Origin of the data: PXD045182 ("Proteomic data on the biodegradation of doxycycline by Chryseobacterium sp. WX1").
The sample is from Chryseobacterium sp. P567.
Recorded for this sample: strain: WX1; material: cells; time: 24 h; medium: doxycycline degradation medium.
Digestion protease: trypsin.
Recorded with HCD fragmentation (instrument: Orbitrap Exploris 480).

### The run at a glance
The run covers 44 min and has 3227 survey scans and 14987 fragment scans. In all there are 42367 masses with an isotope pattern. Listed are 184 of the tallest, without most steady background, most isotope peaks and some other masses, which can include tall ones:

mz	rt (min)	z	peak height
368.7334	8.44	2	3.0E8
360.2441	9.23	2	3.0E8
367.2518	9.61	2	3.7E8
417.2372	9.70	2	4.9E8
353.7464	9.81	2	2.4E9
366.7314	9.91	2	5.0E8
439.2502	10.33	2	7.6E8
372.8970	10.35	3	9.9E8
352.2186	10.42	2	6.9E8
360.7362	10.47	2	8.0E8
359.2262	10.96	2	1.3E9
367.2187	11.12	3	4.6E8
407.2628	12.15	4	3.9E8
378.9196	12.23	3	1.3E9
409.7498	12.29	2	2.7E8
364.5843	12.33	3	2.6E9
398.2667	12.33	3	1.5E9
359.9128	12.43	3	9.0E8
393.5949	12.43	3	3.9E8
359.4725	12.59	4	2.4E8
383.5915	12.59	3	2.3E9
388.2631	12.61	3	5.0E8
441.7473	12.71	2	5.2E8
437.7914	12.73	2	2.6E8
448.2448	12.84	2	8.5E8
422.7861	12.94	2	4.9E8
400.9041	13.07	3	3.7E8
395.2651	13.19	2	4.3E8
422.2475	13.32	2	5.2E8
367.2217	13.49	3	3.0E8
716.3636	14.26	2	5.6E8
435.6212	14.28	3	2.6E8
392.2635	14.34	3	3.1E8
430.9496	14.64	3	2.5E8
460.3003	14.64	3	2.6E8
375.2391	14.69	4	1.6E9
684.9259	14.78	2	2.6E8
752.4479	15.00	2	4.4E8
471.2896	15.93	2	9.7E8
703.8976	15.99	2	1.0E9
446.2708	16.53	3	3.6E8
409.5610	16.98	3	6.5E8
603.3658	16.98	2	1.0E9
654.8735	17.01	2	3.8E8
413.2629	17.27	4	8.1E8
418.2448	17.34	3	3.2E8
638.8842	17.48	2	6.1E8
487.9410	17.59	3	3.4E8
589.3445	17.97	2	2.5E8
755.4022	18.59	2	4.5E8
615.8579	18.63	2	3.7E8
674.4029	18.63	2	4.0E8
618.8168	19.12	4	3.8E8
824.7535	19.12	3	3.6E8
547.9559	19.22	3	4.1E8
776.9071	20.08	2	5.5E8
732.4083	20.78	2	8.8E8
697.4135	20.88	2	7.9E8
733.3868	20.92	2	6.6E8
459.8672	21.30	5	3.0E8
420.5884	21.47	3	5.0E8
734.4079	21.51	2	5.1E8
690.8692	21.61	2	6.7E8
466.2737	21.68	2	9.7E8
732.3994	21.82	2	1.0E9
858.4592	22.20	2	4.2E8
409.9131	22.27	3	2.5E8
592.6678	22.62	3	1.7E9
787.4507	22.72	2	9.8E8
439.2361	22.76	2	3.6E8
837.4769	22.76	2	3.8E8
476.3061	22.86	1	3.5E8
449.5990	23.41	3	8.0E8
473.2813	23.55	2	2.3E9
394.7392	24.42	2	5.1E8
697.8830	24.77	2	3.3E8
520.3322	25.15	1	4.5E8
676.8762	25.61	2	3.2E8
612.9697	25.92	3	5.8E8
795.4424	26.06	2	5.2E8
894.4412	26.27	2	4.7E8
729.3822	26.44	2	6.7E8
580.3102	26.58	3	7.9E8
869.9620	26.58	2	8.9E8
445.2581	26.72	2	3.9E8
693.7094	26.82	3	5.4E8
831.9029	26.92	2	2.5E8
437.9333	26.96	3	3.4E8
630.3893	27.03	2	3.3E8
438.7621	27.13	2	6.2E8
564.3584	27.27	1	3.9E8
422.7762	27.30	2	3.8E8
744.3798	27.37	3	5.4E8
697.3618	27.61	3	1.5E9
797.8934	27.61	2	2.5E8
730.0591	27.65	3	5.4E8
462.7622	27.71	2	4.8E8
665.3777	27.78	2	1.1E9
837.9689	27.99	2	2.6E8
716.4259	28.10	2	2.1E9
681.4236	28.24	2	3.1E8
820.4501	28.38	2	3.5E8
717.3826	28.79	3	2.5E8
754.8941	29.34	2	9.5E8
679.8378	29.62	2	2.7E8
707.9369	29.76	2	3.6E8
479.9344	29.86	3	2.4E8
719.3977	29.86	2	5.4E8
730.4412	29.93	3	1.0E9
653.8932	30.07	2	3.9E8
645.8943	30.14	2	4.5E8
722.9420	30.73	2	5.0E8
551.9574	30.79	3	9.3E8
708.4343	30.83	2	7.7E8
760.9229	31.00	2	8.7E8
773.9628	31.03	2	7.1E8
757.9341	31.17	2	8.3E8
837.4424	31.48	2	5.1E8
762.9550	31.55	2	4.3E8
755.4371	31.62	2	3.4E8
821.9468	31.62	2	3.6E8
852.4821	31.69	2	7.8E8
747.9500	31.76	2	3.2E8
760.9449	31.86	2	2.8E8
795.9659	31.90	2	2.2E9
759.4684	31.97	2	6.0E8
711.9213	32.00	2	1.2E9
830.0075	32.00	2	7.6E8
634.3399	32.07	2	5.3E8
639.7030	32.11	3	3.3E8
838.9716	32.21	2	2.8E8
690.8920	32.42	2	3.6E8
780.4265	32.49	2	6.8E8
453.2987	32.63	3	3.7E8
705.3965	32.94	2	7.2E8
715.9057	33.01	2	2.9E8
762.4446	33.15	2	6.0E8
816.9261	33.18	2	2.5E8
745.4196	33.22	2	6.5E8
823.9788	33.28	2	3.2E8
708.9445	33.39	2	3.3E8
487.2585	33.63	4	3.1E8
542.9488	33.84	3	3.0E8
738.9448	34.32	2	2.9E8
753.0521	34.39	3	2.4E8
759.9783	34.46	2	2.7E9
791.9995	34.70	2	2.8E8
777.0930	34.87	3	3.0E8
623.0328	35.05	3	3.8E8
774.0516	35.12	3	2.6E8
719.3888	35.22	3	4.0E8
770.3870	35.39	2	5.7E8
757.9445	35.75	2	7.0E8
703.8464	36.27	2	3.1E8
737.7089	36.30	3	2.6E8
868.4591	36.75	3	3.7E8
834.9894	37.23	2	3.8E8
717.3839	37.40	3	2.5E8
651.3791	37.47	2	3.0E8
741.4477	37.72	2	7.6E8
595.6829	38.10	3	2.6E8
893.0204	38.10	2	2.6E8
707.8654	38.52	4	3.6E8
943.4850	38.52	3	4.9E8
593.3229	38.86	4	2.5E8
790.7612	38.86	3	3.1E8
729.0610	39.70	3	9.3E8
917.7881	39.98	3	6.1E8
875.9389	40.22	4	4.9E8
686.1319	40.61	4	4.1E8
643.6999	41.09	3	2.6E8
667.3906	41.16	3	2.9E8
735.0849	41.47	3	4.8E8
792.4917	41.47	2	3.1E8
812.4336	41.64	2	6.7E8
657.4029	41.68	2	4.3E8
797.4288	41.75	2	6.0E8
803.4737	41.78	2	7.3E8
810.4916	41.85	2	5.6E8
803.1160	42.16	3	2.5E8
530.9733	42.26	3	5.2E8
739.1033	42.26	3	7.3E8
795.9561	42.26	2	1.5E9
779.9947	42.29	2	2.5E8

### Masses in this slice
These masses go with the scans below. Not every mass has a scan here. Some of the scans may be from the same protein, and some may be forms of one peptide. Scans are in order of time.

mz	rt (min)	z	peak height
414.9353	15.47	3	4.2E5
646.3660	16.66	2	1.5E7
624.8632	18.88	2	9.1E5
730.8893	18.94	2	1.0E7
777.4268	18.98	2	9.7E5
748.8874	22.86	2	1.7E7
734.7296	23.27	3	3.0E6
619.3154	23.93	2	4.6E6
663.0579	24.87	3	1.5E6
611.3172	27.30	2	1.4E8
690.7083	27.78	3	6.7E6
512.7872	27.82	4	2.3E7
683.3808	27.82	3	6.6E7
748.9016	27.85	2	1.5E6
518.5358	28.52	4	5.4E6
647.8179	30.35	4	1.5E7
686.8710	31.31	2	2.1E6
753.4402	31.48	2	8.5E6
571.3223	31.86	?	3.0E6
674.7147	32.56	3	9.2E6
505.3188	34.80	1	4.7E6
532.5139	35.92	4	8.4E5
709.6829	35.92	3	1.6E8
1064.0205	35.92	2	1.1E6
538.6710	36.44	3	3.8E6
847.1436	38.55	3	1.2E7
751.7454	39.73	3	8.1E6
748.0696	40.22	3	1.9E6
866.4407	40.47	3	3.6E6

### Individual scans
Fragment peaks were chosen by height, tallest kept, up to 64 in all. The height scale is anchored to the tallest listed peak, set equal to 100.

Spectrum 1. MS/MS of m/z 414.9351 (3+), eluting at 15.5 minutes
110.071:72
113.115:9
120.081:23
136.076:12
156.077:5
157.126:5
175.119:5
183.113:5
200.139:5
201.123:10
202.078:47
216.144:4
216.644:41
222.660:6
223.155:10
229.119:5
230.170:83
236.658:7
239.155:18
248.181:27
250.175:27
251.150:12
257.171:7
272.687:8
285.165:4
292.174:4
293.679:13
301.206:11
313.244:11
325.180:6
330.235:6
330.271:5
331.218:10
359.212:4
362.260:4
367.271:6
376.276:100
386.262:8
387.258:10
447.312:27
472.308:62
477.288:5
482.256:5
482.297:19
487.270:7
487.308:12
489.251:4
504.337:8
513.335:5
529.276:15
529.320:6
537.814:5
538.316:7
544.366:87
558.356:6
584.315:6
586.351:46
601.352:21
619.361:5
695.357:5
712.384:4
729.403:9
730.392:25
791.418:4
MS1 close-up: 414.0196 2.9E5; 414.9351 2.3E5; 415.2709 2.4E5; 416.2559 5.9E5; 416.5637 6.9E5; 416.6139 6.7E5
Annotation: 376.276 = y1 +K(+229.16), 447.312 = y2 +A, 544.366 = y3 +P, 272.687 = y3^2, 472.308 = b2 +NK(+229.16), 236.658 = b2^2, 586.351 = b3 +N, 293.679 = b3^2, 285.165 = b3-17^2, 558.356 = a3, 230.170 = whole tag
Proposed peptides:
1. NK(+229.16)NIPAK(+229.16) (0.90)

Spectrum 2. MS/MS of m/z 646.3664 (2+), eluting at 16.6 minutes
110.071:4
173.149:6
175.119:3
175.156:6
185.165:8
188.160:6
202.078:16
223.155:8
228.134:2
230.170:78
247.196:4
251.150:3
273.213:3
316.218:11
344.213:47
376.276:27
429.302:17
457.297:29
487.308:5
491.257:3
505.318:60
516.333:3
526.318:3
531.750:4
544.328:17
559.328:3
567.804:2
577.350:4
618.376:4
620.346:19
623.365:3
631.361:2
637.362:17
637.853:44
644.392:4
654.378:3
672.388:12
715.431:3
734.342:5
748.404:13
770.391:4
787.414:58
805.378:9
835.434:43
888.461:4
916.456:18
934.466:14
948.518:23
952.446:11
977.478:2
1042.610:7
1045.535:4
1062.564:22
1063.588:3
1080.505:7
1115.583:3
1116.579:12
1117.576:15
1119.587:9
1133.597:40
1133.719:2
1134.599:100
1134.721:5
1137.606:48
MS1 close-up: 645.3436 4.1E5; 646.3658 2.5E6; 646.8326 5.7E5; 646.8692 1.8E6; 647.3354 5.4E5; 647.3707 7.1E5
Annotation: 376.276 = y1 +K(+229.16), 505.318 = y2 +E, 620.346 = y3 +D, 748.404 = y4 +Q, 835.434 = y5 +S, 948.518 = y6 +L, 344.213 = b1 +(+229.16)-N, 457.297 = b2 +L, 544.328 = b3 +S, 672.388 = b4 +Q, 787.414 = b5 +D, 916.456 = b6 +E, 487.308 = y2-18, 526.318 = b3-18, 654.378 = b4-18, 770.391 = b5-17, 316.218 = a1, 429.302 = a2, 516.333 = a3, 644.392 = a4, 888.461 = a6, 637.362 = prec-18^2, 637.853 = prec-17^2, 230.170 = whole tag
Proposed peptides:
1. (+229.16)-NLSQDEK(+229.16) (0.85)

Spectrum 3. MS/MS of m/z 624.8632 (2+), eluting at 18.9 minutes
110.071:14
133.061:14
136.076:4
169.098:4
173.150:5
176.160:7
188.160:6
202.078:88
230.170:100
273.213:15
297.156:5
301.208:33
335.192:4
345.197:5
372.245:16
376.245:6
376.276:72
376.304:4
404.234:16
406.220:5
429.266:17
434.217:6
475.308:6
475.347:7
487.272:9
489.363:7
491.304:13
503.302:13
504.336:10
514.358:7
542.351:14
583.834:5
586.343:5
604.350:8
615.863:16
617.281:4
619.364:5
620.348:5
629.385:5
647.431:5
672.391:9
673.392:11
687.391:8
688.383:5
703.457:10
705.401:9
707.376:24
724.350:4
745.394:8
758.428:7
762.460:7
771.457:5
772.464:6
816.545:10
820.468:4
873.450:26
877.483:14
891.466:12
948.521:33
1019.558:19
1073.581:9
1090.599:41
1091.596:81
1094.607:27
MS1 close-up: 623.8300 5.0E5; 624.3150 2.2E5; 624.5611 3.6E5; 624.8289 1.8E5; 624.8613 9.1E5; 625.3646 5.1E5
Annotation: 376.276 = y1 +K(+229.16), 491.304 = y2 +D, 620.348 = y3 +E, 707.376 = y4 +S, 820.468 = y5 +I, 877.483 = y6 +G, 948.521 = y7 +A, 301.208 = b1 +(+229.16)-A, 372.245 = b2 +A, 429.266 = b3 +G, 542.351 = b4 +I, 629.385 = b5 +S, 758.428 = b6 +E, 873.450 = b7 +D, 273.213 = a1, 514.358 = a4, 615.863 = prec-18^2, 230.170 = whole tag
Proposed peptides:
1. (+229.16)-AAGISEDK(+229.16) (0.99)

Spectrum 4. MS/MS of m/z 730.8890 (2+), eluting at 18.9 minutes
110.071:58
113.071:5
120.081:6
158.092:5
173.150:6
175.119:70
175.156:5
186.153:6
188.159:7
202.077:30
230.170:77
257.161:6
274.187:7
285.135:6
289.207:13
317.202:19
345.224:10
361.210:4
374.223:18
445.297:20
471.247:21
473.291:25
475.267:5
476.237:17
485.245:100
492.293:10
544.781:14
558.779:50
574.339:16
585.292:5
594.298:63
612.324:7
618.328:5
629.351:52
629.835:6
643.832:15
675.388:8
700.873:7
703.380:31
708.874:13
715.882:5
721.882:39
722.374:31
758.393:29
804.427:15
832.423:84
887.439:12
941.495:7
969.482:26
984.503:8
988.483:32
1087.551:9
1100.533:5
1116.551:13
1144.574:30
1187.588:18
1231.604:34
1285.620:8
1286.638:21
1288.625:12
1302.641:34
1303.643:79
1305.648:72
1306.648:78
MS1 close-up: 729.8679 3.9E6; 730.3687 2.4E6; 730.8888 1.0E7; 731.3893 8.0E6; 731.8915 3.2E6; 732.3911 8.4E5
Annotation: 175.119 = y1 +R, 274.187 = y2 +V, 345.224 = y3 +A, 492.293 = y4 +F, 629.351 = y5 +H, 758.393 = y6 +E, 887.439 = y7 +E, 988.483 = y8 +T, 1087.551 = y9 +V, 1144.574 = y10 +G, 317.202 = b1 +(+229.16)-S, 374.223 = b2 +G, 473.291 = b3 +V, 574.339 = b4 +T, 703.380 = b5 +E, 832.423 = b6 +E, 969.482 = b7 +H, 485.245 = b7^2, 1116.551 = b8 +F, 558.779 = b8^2, 1187.588 = b9 +A, 594.298 = b9^2, 643.832 = b10^2 +V, 158.092 = y1-17, 257.161 = y2-17, 475.267 = y4-17, 612.324 = y5-17, 476.237 = b7-18^2, 585.292 = b9-18^2, 289.207 = a1, 445.297 = a3, 675.388 = a5, 804.427 = a6, 721.882 = prec-18^2, 722.374 = prec-17^2, 285.135 = internal HF, 110.071 = Imm-H, 120.081 = Imm-F, 230.170 = whole tag
Proposed peptides:
1. (+229.16)-SGVTEEHFAVR (0.99)

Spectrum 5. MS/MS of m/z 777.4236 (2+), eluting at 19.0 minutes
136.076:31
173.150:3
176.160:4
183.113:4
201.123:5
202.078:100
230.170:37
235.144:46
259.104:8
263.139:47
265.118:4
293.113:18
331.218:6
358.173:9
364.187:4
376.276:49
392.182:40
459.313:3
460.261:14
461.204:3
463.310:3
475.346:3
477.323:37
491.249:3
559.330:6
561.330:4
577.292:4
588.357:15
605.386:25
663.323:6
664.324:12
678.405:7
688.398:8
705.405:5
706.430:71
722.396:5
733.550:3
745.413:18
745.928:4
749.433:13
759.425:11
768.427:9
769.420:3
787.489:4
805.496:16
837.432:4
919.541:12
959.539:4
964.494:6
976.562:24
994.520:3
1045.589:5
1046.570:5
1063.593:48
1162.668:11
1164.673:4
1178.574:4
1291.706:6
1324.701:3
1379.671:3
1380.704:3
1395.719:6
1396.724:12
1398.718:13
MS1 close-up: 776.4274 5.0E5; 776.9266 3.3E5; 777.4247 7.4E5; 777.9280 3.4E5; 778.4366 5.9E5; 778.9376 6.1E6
Annotation: 376.276 = y1 +K(+229.16), 477.323 = y2 +T, 605.386 = y3 +Q, 706.430 = y4 +T, 805.496 = y5 +V, 919.541 = y6 +N, 976.562 = y7 +G, 1063.593 = y8 +S, 1162.668 = y9 +V, 1291.706 = y10 +E, 263.139 = b2 +VY, 392.182 = b3 +E, 491.249 = b4 +V, 1178.574 = b11, 459.313 = y2-18, 588.357 = y3-17, 787.489 = y5-18, 959.539 = y7-17, 1045.589 = y8-18, 1046.570 = y8-17, 235.144 = a2, 364.187 = a3, 183.113 = internal VT-18, 201.123 = internal VT, 259.104 = internal SGN, 265.118 = internal YE-28, 293.113 = internal YE, 358.173 = internal VSGN, 136.076 = Imm-Y, 230.170 = whole tag
Proposed peptides:
1. VYEVSGNVTQTK(+229.16) (0.99)

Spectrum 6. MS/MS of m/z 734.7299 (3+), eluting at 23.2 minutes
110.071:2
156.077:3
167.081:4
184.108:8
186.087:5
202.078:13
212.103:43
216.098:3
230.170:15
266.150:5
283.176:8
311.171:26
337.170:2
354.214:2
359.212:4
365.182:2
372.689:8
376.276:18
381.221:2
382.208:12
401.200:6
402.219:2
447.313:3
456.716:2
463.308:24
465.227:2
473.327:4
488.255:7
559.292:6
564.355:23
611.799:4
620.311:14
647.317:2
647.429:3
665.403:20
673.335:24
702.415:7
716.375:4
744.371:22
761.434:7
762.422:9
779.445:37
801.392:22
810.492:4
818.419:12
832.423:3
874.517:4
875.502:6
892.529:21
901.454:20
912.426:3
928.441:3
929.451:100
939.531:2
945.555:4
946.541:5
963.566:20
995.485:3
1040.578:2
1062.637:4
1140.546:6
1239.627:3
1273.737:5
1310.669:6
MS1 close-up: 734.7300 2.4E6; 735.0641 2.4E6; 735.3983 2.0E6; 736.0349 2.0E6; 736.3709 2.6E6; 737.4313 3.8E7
Annotation: 376.276 = y1 +K(+229.16), 463.308 = y2 +S, 564.355 = y3 +T, 665.403 = y4 +T, 779.445 = y5 +N, 892.529 = y6 +L, 963.566 = y7 +A, 1062.637 = y8 +V, 1273.737 = y10 +PN, 359.212 = b1 +(+229.16)-E, 488.255 = b2 +E, 559.292 = b3 +A, 673.335 = b4 +N, 744.371 = b5 +A, 801.392 = b6 +G, 929.451 = b7 +Q, 1140.546 = b9 +PN, 761.434 = y5-18, 762.422 = y5-17, 381.221 = y5-18^2, 874.517 = y6-18, 875.502 = y6-17, 945.555 = y7-18, 946.541 = y7-17, 912.426 = b7-17, 716.375 = a5, 901.454 = a7, 184.108 = internal PN-28, 186.087 = internal AN, 212.103 = internal PN, 216.098 = internal NT, 311.171 = internal PNV, 382.208 = internal PNVA, 230.170 = whole tag
Proposed peptides:
1. (+229.16)-EEANAGQPNVALNTTSK(+229.16) (0.99)

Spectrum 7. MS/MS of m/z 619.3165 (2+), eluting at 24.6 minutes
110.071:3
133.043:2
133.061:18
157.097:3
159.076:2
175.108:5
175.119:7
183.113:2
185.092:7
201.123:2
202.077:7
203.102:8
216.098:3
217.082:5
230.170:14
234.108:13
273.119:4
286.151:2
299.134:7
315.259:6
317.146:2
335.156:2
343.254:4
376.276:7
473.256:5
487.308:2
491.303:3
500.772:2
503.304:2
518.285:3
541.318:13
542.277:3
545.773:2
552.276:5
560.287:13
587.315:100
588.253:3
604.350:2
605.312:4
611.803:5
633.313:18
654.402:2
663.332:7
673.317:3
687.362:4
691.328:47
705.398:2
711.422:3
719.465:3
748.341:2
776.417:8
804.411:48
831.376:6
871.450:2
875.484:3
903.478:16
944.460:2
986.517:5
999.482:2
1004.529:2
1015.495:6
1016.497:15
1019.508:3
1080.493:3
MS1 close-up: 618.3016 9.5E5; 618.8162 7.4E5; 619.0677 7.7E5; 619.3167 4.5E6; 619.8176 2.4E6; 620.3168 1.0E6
Annotation: 175.119 = y1 +R, 633.313 = y5, 748.341 = y6 +D, 343.254 = b1 +(+229.16)-L, 605.312 = b3 +M(+15.99)D, 286.151 = y2-17, 831.376 = y7-64, 541.318 = b3-64, 654.402 = b4-64, 711.422 = b5-64, 871.450 = b6-64, 315.259 = a1, 587.315 = prec-64^2, 133.043 = Imm-C(cam), 230.170 = whole tag
Proposed peptides:
1. (+229.16)-LM(+15.99)DIGC(+57.02)QR (0.95)

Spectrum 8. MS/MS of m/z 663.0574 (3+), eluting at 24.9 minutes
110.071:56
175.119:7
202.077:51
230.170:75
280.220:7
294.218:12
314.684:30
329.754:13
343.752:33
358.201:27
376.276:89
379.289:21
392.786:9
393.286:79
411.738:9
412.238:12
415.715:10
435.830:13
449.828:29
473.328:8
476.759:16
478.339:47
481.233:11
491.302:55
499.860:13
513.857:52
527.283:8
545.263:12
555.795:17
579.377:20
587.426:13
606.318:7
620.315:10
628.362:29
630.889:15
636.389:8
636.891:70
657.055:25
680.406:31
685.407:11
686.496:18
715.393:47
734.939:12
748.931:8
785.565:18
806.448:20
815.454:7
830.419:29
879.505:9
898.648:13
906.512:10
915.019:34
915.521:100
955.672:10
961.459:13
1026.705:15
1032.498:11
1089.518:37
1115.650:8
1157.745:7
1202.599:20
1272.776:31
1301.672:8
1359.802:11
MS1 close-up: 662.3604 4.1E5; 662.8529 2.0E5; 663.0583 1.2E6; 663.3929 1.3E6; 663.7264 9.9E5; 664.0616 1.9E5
Annotation: 376.276 = y1 +K(+229.16), 491.302 = y2 +D, 628.362 = y3 +H, 314.684 = y3^2, 715.393 = y4 +S, 358.201 = y4^2, 830.419 = y5 +D, 415.715 = y5^2, 961.459 = y6 +M, 481.233 = y6^2, 1032.498 = y7 +A, 1089.518 = y8 +G, 545.263 = y8^2, 1202.599 = y9 +I, 1301.672 = y10 +V, 587.426 = b1 +(+229.16)-K(+229.16), 294.218 = b1^2, 686.496 = b2 +V, 343.752 = b2^2, 785.565 = b3 +V, 393.286 = b3^2, 898.648 = b4 +I, 449.828 = b4^2, 955.672 = b5 +G, 478.339 = b5^2, 1026.705 = b6 +A, 513.857 = b6^2, 1157.745 = b7 +M, 579.377 = b7^2, 1272.776 = b8 +D, 636.891 = b8^2, 1359.802 = b9 +S, 680.406 = b9^2, 748.931 = b10^2 +H, 806.448 = b11^2 +D, 657.055 = prec-18^3, 110.071 = Imm-H, 230.170 = whole tag
Proposed peptides:
1. (+229.16)-K(+229.16)VVIGAMDSHDK(+229.16) (0.99)

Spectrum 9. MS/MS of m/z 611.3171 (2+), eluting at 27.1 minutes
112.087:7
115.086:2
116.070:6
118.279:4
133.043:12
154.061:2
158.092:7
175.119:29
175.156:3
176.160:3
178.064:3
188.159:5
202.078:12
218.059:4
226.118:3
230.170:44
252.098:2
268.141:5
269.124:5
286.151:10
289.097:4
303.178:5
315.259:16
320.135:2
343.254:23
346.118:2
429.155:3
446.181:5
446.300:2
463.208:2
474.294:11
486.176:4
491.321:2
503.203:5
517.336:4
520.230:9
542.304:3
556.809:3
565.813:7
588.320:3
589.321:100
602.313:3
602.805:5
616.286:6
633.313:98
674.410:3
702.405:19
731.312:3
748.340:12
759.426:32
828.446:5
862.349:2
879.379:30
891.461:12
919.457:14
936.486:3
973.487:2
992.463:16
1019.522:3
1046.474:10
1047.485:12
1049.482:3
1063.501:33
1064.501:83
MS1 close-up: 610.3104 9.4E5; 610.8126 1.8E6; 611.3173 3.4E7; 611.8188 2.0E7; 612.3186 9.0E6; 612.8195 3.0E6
Relative to scan 7, this peptide measures about 16.00 Da lighter. Recurring here: scan 7's b1, y1, y5 and y6. Moved by the same mass: scan 7's b3 to 589.321.
Annotation: 175.119 = y1 +R, 303.178 = y2 +Q, 463.208 = y3 +C(+57.02), 520.230 = y4 +G, 633.313 = y5 +I, 748.340 = y6 +D, 879.379 = y7 +M, 343.254 = b1 +(+229.16)-L, 474.294 = b2 +M, 589.321 = b3 +D, 702.405 = b4 +I, 759.426 = b5 +G, 919.457 = b6 +C(+57.02), 158.092 = y1-17, 286.151 = y2-17, 446.181 = y3-17, 503.203 = y4-17, 616.286 = y5-17, 731.312 = y6-17, 862.349 = y7-17, 315.259 = a1, 446.300 = a2, 674.410 = a4, 891.461 = a6, 602.313 = prec-18^2, 602.805 = prec-17^2, 218.059 = internal GC(+57.02), 289.097 = internal C(+57.02)Q, 346.118 = internal GC(+57.02)Q, 112.087 = Imm-R-17, 133.043 = Imm-C(cam), 230.170 = whole tag
Proposed peptides:
1. (+229.16)-LMDIGC(+57.02)QR (0.99)

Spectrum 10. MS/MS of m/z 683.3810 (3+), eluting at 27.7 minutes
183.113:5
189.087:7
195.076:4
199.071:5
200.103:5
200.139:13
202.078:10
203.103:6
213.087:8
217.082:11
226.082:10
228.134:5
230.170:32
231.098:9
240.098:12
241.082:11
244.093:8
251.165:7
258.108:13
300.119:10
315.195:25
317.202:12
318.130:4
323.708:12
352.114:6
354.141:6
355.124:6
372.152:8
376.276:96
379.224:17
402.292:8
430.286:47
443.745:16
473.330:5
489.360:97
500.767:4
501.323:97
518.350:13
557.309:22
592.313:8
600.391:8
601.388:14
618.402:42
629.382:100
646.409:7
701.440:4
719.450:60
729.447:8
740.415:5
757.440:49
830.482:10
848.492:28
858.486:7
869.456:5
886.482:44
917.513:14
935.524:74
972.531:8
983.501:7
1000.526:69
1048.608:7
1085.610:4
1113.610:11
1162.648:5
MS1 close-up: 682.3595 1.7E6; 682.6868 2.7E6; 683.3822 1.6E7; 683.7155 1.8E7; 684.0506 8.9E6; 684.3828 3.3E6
Annotation: 376.276 = y1 +K(+229.16), 489.360 = y2 +L, 618.402 = y3 +E, 719.450 = y4 +T, 848.492 = y5 +E, 935.524 = y6 +S, 1048.608 = y7 +I, 1162.648 = y8 +N, 317.202 = b1 +(+229.16)-S, 430.286 = b2 +I, 501.323 = b3 +A, 629.382 = b4 +Q, 757.440 = b5 +Q, 886.482 = b6 +E, 1000.526 = b7 +N, 1113.610 = b8 +I, 600.391 = y3-18, 701.440 = y4-18, 830.482 = y5-18, 917.513 = y6-18, 740.415 = b5-17, 869.456 = b6-17, 983.501 = b7-17, 402.292 = a2, 473.330 = a3, 601.388 = a4, 729.447 = a5, 858.486 = a6, 972.531 = a7, 1085.610 = a8, 189.087 = internal SE-28, 199.071 = internal SE-18, 200.103 = internal AQ, 200.139 = internal NI-28, 203.103 = internal ET-28, 213.087 = internal ET-18, 217.082 = internal SE, 226.082 = internal EN-18, 228.134 = internal NI, 231.098 = internal ET, 240.098 = internal QE-18, 244.093 = internal EN, 258.108 = internal QE, 300.119 = internal SET-18, 318.130 = internal SET, 354.141 = internal QEN-18, 372.152 = internal QEN, 230.170 = whole tag
Proposed peptides:
1. (+229.16)-SIAQQENISETELK(+229.16) (0.99)

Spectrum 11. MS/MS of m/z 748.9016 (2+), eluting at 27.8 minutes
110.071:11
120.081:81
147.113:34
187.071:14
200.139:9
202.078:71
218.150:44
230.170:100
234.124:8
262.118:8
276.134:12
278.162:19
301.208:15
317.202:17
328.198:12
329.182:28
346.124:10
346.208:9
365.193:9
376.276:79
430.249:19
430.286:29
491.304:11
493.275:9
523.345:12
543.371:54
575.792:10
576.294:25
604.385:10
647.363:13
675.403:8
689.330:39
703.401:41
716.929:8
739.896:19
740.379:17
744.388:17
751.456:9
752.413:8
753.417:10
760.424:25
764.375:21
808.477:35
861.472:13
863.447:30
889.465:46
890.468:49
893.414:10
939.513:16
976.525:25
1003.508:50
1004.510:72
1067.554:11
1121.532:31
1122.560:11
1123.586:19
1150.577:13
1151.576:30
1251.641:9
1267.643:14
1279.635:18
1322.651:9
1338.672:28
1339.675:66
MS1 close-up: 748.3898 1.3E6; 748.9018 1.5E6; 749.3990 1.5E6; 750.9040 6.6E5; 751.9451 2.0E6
Annotation: 376.276 = y1 +K(+229.16), 491.304 = y2 +D, 604.385 = y3 +L, 751.456 = y4 +F, 808.477 = y5 +G, 1067.554 = y8 +SGD, 301.208 = b1 +(+229.16)-A, 430.249 = b2 +E, 689.330 = b5 +SGD, 893.414 = b7 +GF, 1121.532 = b9 +LD, 739.896 = prec-18^2, 120.081 = Imm-F, 230.170 = whole tag
Proposed peptides:
1. (+229.16)-AESGDGFLDK(+229.16) (0.99)

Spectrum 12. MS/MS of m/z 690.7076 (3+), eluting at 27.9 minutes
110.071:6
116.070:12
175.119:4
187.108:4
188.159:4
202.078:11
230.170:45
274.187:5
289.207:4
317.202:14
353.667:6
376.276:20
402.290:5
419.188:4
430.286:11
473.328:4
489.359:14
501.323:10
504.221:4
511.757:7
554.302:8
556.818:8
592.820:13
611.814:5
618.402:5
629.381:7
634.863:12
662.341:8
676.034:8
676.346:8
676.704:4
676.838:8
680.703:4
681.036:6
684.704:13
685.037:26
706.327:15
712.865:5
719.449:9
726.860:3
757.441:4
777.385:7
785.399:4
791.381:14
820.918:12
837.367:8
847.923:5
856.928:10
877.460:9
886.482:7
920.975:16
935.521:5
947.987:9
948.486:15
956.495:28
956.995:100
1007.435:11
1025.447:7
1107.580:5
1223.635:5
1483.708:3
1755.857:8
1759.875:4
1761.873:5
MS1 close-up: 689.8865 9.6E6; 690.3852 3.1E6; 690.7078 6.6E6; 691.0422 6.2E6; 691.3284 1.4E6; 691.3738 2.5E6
Annotation: -
Proposed peptides: unidentified

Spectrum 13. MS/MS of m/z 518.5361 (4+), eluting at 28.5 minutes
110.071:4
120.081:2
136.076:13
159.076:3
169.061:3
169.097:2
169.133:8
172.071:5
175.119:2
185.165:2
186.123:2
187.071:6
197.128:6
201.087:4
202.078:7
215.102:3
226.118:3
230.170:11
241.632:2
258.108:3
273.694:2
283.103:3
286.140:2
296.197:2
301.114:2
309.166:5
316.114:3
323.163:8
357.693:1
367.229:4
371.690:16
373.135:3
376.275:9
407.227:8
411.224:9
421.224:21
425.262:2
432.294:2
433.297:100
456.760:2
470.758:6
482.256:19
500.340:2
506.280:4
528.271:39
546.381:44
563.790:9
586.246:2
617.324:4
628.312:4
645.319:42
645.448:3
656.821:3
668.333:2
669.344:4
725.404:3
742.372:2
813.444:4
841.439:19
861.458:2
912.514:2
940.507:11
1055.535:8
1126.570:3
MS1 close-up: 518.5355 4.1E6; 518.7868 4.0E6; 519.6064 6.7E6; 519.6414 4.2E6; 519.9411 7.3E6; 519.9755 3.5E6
Annotation: 376.275 = y1 +K(+229.16), 433.297 = y2 +G, 546.381 = y3 +I, 273.694 = y3^2, 645.448 = y4 +V, 367.229 = b1 +(+229.16)-H, 482.256 = b2 +D, 241.632 = b2^2, 645.319 = b3 +Y, 323.163 = b3^2, 742.372 = b4 +P, 371.690 = b4^2, 841.439 = b5 +V, 421.224 = b5^2, 940.507 = b6 +V, 470.758 = b6^2, 1055.535 = b7 +D, 528.271 = b7^2, 1126.570 = b8 +A, 563.790 = b8^2, 628.312 = b9^2 +E, 656.821 = b10^2 +G, 617.324 = a3, 813.444 = a5, 912.514 = a6, 159.076 = internal DA-28, 169.133 = internal PV-28, 172.071 = internal GN, 187.071 = internal DA, 197.128 = internal PV, 201.087 = internal AE, 215.102 = internal VD, 258.108 = internal AEG, 283.103 = internal EGN-18, 286.140 = internal VDA, 296.197 = internal PVV, 301.114 = internal EGN, 316.114 = internal DAE, 373.135 = internal DAEG, 411.224 = internal PVVD, 110.071 = Imm-H, 136.076 = Imm-Y, 230.170 = whole tag
Proposed peptides:
1. (+229.16)-HDYPVVDAEGNVIGK(+229.16) (0.99)

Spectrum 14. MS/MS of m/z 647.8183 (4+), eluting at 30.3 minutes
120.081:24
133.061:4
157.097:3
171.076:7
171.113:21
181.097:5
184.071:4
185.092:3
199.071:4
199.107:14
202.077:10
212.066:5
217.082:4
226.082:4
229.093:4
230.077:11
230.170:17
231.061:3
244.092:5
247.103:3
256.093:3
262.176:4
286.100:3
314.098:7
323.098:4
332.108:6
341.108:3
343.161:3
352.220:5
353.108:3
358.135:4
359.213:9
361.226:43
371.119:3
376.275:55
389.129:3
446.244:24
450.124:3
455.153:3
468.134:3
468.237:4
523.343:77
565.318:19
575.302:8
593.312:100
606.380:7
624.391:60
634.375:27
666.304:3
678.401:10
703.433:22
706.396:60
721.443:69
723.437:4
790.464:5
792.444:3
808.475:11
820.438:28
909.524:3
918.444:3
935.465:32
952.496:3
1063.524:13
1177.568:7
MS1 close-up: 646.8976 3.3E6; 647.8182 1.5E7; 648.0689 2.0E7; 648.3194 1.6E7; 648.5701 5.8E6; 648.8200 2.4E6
Annotation: 376.275 = y1 +K(+229.16), 523.343 = y2 +F, 262.176 = y2^2, 624.391 = y3 +T, 721.443 = y4 +P, 361.226 = y4^2, 808.475 = y5 +S, 909.524 = y6 +T, 359.213 = b1 +(+229.16)-E, 446.244 = b2 +S, 593.312 = b3 +F, 706.396 = b4 +I, 820.438 = b5 +N, 935.465 = b6 +D, 1063.524 = b7 +Q, 1177.568 = b8 +N, 606.380 = y3-18, 703.433 = y4-18, 352.220 = y4-18^2, 790.464 = y5-18, 575.302 = b3-18, 918.444 = b6-17, 565.318 = a3, 678.401 = a4, 792.444 = a5, 157.097 = internal SP-28, 171.113 = internal PT-28, 181.097 = internal PT-18, 185.092 = internal SP, 199.071 = internal TD-18, 199.107 = internal PT, 217.082 = internal TD, 229.093 = internal NN, 230.077 = internal ND, 231.061 = internal DD, 244.092 = internal DQ, 314.098 = internal TDD-18, 332.108 = internal TDD, 343.161 = internal IND, 358.135 = internal NDQ, 389.129 = internal GTDD, 120.081 = Imm-F, 230.170 = whole tag
Proposed peptides:
1. (+229.16)-ESFINDQNNGTDDTSPTFK(+229.16) (0.99)

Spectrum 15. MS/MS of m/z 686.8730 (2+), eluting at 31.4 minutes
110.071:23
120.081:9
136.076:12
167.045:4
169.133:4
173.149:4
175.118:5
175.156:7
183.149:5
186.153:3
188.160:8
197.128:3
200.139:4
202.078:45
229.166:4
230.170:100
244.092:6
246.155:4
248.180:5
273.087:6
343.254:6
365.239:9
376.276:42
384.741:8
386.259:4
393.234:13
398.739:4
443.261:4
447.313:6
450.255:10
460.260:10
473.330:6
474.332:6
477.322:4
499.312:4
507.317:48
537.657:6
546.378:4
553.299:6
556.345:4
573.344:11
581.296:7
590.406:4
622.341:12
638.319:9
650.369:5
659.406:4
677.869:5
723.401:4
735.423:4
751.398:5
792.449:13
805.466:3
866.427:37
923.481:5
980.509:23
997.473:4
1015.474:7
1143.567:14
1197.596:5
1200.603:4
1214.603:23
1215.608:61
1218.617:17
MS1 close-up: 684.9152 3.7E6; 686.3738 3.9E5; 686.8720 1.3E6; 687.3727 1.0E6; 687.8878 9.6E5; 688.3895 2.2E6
Annotation: 376.276 = y1 +K(+229.16), 507.317 = y2 +M, 622.341 = y3 +D, 735.423 = y4 +L, 792.449 = y5 +G, 923.481 = y6 +M, 980.509 = y7 +G, 393.234 = b1 +(+229.16)-Y, 450.255 = b2 +G, 581.296 = b3 +M, 638.319 = b4 +G, 751.398 = b5 +L, 866.427 = b6 +D, 997.473 = b7 +M, 365.239 = a1, 553.299 = a3, 723.401 = a5, 677.869 = prec-18^2, 136.076 = Imm-Y, 230.170 = whole tag
Proposed peptides:
1. (+229.16)-YGMGLDMK(+229.16) (0.98)

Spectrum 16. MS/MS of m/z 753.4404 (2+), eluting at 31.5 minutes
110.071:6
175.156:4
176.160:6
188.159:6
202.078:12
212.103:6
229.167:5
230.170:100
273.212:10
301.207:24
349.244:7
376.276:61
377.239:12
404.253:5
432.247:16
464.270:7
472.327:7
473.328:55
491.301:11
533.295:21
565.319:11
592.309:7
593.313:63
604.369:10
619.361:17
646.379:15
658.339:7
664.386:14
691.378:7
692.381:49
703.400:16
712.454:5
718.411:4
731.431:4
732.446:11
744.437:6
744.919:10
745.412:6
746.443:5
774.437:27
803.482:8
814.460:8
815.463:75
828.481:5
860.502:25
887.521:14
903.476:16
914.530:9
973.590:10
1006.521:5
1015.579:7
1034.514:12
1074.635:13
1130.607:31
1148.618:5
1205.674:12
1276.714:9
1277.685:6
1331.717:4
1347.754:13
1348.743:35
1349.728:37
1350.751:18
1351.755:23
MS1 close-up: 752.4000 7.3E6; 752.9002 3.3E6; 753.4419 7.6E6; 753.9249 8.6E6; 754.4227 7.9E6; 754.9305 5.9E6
Annotation: 376.276 = y1 +K(+229.16), 491.301 = y2 +D, 619.361 = y3 +Q, 732.446 = y4 +I, 803.482 = y5 +A, 860.502 = y6 +G, 973.590 = y7 +L, 1074.635 = y8 +T, 1205.674 = y9 +M, 301.207 = b1 +(+229.16)-A, 432.247 = b2 +M, 533.295 = b3 +T, 646.379 = b4 +L, 703.400 = b5 +G, 774.437 = b6 +A, 887.521 = b7 +I, 1015.579 = b8 +Q, 1130.607 = b9 +D, 273.212 = a1, 404.253 = a2, 746.443 = a6, 744.437 = prec-18^2, 230.170 = whole tag
Proposed peptides:
1. (+229.16)-AMTLGAIQDK(+229.16) (0.99)

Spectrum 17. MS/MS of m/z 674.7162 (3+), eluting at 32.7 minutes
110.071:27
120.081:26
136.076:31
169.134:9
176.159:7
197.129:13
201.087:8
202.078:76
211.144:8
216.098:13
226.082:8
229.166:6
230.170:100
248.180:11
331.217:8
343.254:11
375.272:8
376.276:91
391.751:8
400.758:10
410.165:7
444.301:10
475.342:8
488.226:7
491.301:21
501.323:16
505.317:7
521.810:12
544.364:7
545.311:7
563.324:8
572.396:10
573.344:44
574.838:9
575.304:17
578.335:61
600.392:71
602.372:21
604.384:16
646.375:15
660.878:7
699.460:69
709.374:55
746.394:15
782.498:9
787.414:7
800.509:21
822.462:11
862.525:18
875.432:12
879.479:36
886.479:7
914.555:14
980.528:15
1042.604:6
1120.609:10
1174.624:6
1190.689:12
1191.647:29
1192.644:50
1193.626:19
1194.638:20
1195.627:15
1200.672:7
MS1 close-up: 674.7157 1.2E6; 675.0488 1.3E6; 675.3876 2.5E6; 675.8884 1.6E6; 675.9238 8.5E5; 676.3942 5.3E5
Annotation: 376.276 = y1 +K(+229.16), 491.301 = y2 +D, 578.335 = y3 +S, 709.374 = y4 +M, 822.462 = y5 +L, 879.479 = y6 +G, 980.528 = y7 +T, 331.217 = b1 +(+229.16)-T, 444.301 = b2 +I, 501.323 = b3 +G, 600.392 = b4 +V, 699.460 = b5 +V, 800.509 = b6 +T, 914.555 = b7 +N, 1042.604 = b8 +Q, 1200.672 = b10 +TG, 782.498 = b6-18, 572.396 = a4, 230.170 = whole tag
Proposed peptides:
1. (+229.16)-TIGVVTNQTGLMSDK(+229.16) (0.99)

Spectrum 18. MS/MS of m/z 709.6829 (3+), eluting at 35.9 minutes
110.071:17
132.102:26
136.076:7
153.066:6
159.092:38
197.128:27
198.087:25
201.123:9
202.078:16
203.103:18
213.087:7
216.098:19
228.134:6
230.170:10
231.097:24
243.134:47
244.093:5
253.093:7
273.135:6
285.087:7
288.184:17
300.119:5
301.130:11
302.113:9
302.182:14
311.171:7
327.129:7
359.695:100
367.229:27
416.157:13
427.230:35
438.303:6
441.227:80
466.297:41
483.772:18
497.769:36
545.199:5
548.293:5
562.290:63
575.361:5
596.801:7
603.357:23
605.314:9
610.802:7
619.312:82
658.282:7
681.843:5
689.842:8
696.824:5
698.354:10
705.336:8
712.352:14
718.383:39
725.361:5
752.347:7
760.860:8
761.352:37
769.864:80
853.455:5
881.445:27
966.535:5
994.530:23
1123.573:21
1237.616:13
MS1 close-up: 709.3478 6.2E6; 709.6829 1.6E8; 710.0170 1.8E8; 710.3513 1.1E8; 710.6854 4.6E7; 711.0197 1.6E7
Annotation: 132.102 = y1 +I, 367.229 = b1 +(+229.16)-H, 466.297 = b2 +V, 603.357 = b3 +H, 302.182 = b3^2, 718.383 = b4 +D, 359.695 = b4^2, 881.445 = b5 +Y, 441.227 = b5^2, 994.530 = b6 +L, 497.769 = b6^2, 1123.573 = b7 +E, 562.290 = b7^2, 1237.616 = b8 +N, 619.312 = b8^2, 712.352 = b9^2 +W, 769.864 = b10^2 +D, 243.134 = y2-18, 610.802 = b8-17^2, 760.860 = b10-18^2, 761.352 = b10-17^2, 438.303 = a2, 575.361 = a3, 853.455 = a5, 966.535 = a6, 198.087 = internal NT-18, 203.103 = internal TE-28, 213.087 = internal TE-18, 216.098 = internal NT, 228.134 = internal LN, 231.097 = internal TE, 244.093 = internal EN, 253.093 = internal HD, 273.135 = internal NW-28, 301.130 = internal NW, 302.113 = internal WD, 416.157 = internal HDY, 545.199 = internal ENWD, 110.071 = Imm-H, 136.076 = Imm-Y, 159.092 = Imm-W, 230.170 = whole tag
Proposed peptides:
1. (+229.16)-HVHDYLENWDLNTEI (0.99)

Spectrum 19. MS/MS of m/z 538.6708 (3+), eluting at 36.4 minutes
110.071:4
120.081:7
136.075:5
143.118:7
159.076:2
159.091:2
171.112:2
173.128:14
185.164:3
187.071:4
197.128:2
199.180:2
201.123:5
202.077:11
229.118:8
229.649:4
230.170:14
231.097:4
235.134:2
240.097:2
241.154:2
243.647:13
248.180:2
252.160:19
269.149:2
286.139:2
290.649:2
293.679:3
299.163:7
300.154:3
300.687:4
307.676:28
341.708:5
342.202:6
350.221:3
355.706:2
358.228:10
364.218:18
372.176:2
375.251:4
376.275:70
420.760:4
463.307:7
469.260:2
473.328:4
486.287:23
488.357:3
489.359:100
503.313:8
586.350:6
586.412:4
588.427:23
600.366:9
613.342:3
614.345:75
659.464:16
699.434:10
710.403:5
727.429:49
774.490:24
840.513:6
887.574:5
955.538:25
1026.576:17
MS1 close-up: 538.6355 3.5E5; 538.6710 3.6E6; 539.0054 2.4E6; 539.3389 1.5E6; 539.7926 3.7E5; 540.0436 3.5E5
Annotation: 376.275 = y1 +K(+229.16), 489.359 = y2 +I, 588.427 = y3 +V, 659.464 = y4 +A, 774.490 = y5 +D, 887.574 = y6 +L, 358.228 = b1 +(+229.16)-Q, 486.287 = b2 +Q, 614.345 = b3 +Q, 727.429 = b4 +L, 840.513 = b5 +L, 955.538 = b6 +D, 1026.576 = b7 +A, 469.260 = b2-17, 710.403 = b4-17, 586.350 = a3, 699.434 = a4, 143.118 = internal AV-28, 159.076 = internal DA-28, 171.112 = internal AV, 187.071 = internal DA, 201.123 = internal LD-28, 229.118 = internal LD, 286.139 = internal DAV, 300.154 = internal LDA, 342.202 = internal LLD, 230.170 = whole tag
Proposed peptides:
1. (+229.16)-QQQLLDAVIK(+229.16) (0.99)

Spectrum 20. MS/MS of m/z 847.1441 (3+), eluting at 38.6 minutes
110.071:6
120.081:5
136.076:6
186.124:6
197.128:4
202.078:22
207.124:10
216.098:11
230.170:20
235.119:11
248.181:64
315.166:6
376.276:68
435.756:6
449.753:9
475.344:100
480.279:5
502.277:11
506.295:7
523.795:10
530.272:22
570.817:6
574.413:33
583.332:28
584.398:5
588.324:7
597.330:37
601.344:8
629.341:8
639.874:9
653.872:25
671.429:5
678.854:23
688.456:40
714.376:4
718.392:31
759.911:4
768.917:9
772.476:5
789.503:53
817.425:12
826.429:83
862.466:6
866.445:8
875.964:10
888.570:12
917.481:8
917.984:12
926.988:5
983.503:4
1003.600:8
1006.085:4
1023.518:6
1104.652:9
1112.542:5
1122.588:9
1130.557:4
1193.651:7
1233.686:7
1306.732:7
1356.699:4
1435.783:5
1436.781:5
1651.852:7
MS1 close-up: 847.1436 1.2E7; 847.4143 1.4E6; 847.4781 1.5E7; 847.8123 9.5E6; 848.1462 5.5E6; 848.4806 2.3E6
Annotation: 376.276 = y1 +K(+229.16), 475.344 = y2 +V, 574.413 = y3 +V, 688.456 = y4 +N, 789.503 = y5 +T, 888.570 = y6 +V, 1003.600 = y7 +D, 1104.652 = y8 +T, 1233.686 = y9 +E, 480.279 = b7^2, 523.795 = b8^2 +S, 1193.651 = b9 +F, 597.330 = b9^2, 1306.732 = b10 +I, 653.872 = b10^2, 1435.783 = b11 +E, 718.392 = b11^2, 768.917 = b12^2 +T, 1651.852 = b13 +D, 826.429 = b13^2, 875.964 = b14^2 +V, 983.503 = b16^2 +TN, 671.429 = y4-17, 772.476 = y5-17, 588.324 = b9-18^2, 759.911 = b12-18^2, 817.425 = b13-18^2, 917.481 = b15-18^2, 207.124 = internal PH-28, 216.098 = internal TN, 235.119 = internal PH, 315.166 = internal VTN, 110.071 = Imm-H, 120.081 = Imm-F, 230.170 = whole tag, 917.984 = b15-18^2 13C, 1436.781 = b11 13C
Proposed peptides:
1. (+229.16)-Q(-17.03)IAPHVTSFIETDVTNVVK(+229.16) (0.65)

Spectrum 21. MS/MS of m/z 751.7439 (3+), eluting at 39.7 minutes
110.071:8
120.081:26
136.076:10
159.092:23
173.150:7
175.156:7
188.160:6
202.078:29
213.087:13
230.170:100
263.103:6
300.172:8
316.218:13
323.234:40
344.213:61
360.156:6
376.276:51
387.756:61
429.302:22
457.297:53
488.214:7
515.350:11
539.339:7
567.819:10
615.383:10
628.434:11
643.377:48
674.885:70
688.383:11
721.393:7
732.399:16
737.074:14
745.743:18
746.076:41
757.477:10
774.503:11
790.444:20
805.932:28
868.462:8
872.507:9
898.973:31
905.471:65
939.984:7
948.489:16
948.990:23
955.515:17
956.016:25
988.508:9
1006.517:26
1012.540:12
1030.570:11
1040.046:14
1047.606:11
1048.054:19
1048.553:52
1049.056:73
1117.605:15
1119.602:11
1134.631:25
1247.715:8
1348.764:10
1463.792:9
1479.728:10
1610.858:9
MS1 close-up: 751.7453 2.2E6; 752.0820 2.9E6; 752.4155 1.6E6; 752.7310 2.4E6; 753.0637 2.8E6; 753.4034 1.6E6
Annotation: 376.276 = y1 +K(+229.16), 323.234 = y3^2 +LR, 774.503 = y4 +E, 387.756 = y4^2, 1047.606 = y7 +GTD, 1134.631 = y8 +S, 567.819 = y8^2, 1247.715 = y9 +L, 1348.764 = y10 +T, 674.885 = y10^2, 1463.792 = y11 +D, 732.399 = y11^2, 1610.858 = y12 +F, 805.932 = y12^2, 898.973 = y13^2 +W, 955.515 = y14^2 +L, 344.213 = b1 +(+229.16)-N, 457.297 = b2 +L, 643.377 = b3 +W, 790.444 = b4 +F, 905.471 = b5 +D, 1006.517 = b6 +T, 1119.602 = b7 +L, 1479.728 = b11, 515.350 = y2-17, 628.434 = y3-17, 757.477 = y4-17, 872.507 = y5-17, 1030.570 = y7-17, 1117.605 = y8-17, 988.508 = b6-18, 316.218 = a1, 429.302 = a2, 615.383 = a3, 745.743 = prec-18^3, 746.076 = prec-17^3, 263.103 = internal FD, 300.172 = internal LW, 120.081 = Imm-F, 159.092 = Imm-W, 230.170 = whole tag, 956.016 = y14^2 13C
Proposed peptides:
1. (+229.16)-NLWFDTLSGTDELRK(+229.16) (0.99)

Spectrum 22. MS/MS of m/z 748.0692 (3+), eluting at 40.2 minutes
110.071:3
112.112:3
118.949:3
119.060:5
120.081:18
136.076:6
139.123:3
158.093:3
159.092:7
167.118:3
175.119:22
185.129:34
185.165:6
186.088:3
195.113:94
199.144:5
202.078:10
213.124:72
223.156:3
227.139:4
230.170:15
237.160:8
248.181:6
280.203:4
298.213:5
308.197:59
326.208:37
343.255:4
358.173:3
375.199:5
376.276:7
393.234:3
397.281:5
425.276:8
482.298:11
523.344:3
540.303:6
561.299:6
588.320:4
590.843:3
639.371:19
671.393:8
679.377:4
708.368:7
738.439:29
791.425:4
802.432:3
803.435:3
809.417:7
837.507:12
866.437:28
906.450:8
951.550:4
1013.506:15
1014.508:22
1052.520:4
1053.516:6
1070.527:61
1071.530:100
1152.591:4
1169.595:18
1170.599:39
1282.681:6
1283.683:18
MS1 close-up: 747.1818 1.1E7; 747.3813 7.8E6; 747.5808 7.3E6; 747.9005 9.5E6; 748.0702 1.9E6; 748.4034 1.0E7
Annotation: 791.425 = y4, 906.450 = y5 +D, 393.234 = b1 +(+229.16)-Y, 540.303 = b2 +F, 639.371 = b3 +V, 738.439 = b4 +V, 837.507 = b5 +V, 951.550 = b6 +N, 120.081 = Imm-F, 136.076 = Imm-Y, 159.092 = Imm-W, 230.170 = whole tag
Proposed peptides:
1. (+229.16)-YFVVVNASNIDK(+229.16)DWN (0.85)

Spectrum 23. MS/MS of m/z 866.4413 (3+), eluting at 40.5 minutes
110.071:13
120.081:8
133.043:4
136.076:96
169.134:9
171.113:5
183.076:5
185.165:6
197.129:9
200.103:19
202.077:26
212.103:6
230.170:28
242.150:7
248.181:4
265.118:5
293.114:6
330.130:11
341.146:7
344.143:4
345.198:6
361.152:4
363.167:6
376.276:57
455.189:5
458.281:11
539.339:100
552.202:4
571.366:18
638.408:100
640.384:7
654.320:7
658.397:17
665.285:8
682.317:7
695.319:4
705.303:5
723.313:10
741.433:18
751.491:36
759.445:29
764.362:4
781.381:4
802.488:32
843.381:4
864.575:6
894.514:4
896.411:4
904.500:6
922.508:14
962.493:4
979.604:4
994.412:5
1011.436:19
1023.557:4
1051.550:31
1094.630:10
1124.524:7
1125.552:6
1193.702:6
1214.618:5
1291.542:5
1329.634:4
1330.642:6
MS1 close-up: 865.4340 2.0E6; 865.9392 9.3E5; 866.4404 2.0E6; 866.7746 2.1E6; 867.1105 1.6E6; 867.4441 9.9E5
Annotation: 376.276 = y1 +K(+229.16), 539.339 = y2 +Y, 638.408 = y3 +V, 751.491 = y4 +I, 864.575 = y5 +L, 979.604 = y6 +D, 1094.630 = y7 +D, 1193.702 = y8 +V, 200.103 = b2 +AQ, 363.167 = b3 +Y, 723.313 = b6 +SC(+57.02)L, 1291.542 = b12, 183.076 = b2-17, 705.303 = b6-18, 695.319 = a6, 171.113 = internal GI, 212.103 = internal PN, 330.130 = internal VDD, 341.146 = internal PNE, 344.143 = internal DDL, 361.152 = internal SC(+57.02)L, 455.189 = internal PNEN, 133.043 = Imm-C(cam), 136.076 = Imm-Y, 230.170 = whole tag
Proposed peptides:
1. AQYSC(+57.02)LPNENGGIVDDLIVYK(+229.16) (0.99)

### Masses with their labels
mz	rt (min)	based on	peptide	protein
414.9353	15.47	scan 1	NK(+229.16)NIPAK(+229.16)	gcvT
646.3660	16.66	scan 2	(+229.16)-NLSQDEK(+229.16)	beta-N-acetylhexosaminidase (A0AAD1DW46)
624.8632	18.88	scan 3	(+229.16)-AAGISEDK(+229.16)	rpsM
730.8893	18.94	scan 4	(+229.16)-SGVTEEHFAVR	gcvT
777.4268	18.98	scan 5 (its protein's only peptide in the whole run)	VYEVSGNVTQTK(+229.16)	PD-(D/E)XK endonuclease-like domain-containing protein (A0A0N0IW76) (rests on one peptide)
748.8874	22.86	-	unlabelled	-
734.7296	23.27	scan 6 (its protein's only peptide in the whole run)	(+229.16)-EEANAGQPNVALNTTSK(+229.16)	Uncharacterized protein (A0A411DRD3) (rests on one peptide)
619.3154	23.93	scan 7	(+229.16)-LM(+15.99)DIGC(+57.02)QR	rpsM
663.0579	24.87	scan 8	(+229.16)-K(+229.16)VVIGAMDSHDK(+229.16)	ribD
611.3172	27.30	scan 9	(+229.16)-LMDIGC(+57.02)QR	rpsM
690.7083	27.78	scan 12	unlabelled	-
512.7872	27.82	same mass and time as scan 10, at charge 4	(+229.16)-SIAQQENISETELK(+229.16)	a variant or close relative of Dihydrolipoamide acetyltransferase component of pyruvate dehydrogenase complex (A0AAD0YYC0)
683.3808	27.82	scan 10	(+229.16)-SIAQQENISETELK(+229.16)	a variant or close relative of Dihydrolipoamide acetyltransferase component of pyruvate dehydrogenase complex (A0AAD0YYC0)
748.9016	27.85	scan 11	(+229.16)-AESGDGFLDK(+229.16)	ribD
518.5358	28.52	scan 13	(+229.16)-HDYPVVDAEGNVIGK(+229.16)	a variant or close relative of gcvT
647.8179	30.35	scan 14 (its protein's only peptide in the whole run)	(+229.16)-ESFINDQNNGTDDTSPTFK(+229.16)	TraR/DksA family transcriptional regulator (A0A1Z3W5J0) (rests on one peptide)
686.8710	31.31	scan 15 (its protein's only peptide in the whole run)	(+229.16)-YGMGLDMK(+229.16)	Carboxypeptidase-like regulatory domain-containing protein (A0A411DQE6) (rests on one peptide)
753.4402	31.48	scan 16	(+229.16)-AMTLGAIQDK(+229.16)	beta-N-acetylhexosaminidase (A0AAD1DW46)
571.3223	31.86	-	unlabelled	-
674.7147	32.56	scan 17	(+229.16)-TIGVVTNQTGLMSDK(+229.16)	DUF1343 domain-containing protein (A0A411DJ62)
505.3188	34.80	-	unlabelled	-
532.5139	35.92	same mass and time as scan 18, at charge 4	(+229.16)-HVHDYLENWDLNTEI	Dihydrolipoamide acetyltransferase component of pyruvate dehydrogenase complex (A0AAD0YYC0)
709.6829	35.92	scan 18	(+229.16)-HVHDYLENWDLNTEI	Dihydrolipoamide acetyltransferase component of pyruvate dehydrogenase complex (A0AAD0YYC0)
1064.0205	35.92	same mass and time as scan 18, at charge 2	(+229.16)-HVHDYLENWDLNTEI	Dihydrolipoamide acetyltransferase component of pyruvate dehydrogenase complex (A0AAD0YYC0)
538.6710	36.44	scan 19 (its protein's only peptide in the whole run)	(+229.16)-QQQLLDAVIK(+229.16)	Conjugative transposon TraJ C-terminal domain-containing protein (A0A1N7QIX3) (rests on one peptide)
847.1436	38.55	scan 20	(+229.16)-Q(-17.03)IAPHVTSFIETDVTNVVK(+229.16) (uncertain)	Dihydrolipoamide acetyltransferase component of pyruvate dehydrogenase complex (A0AAD0YYC0), if the peptide is right
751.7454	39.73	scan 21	(+229.16)-NLWFDTLSGTDELRK(+229.16)	DUF1343 domain-containing protein (A0A411DJ62)
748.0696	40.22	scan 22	(+229.16)-YFVVVNASNIDK(+229.16)DWN	gcvT
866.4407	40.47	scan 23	AQYSC(+57.02)LPNENGGIVDDLIVYK(+229.16)	gcvT

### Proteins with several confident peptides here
- Scans 1, 4, 13, 22 and 23: 5 peptides of Aminomethyltransferase (gcvT, A0A411DM20, Chryseobacterium indologenes) or of its close relatives.
- Scans 2 and 16: 2 peptides of beta-N-acetylhexosaminidase (EG352_17800, A0AAD1DW46, Chryseobacterium indologenes). These scans cover residues 46-52 and 133-142 of its 567 residues.
- Scans 3, 7 and 9: 2 peptides of Small ribosomal subunit protein uS13 (rpsM, A0A0N0IVD8, Chryseobacterium indologenes). These scans cover residues 36-43 and 81-88 of its 125 residues.
- Scans 8 and 11: 2 peptides of Riboflavin biosynthesis protein RibD (ribD, A0A411DPK2, Chryseobacterium indologenes). These scans cover residues 98-109 and 157-166 of its 341 residues.
- Scans 10 and 18: 2 peptides of Dihydrolipoamide acetyltransferase component of pyruvate dehydrogenase complex (EG352_04380, A0AAD0YYC0, Chryseobacterium indologenes) or of its close relatives. Scan 20 may belong here too.
- Scans 17 and 21: 2 peptides of DUF1343 domain-containing protein (EU348_04140, A0A411DJ62, Chryseobacterium indologenes). These scans cover residues 52-66 and 350-364 of its 398 residues.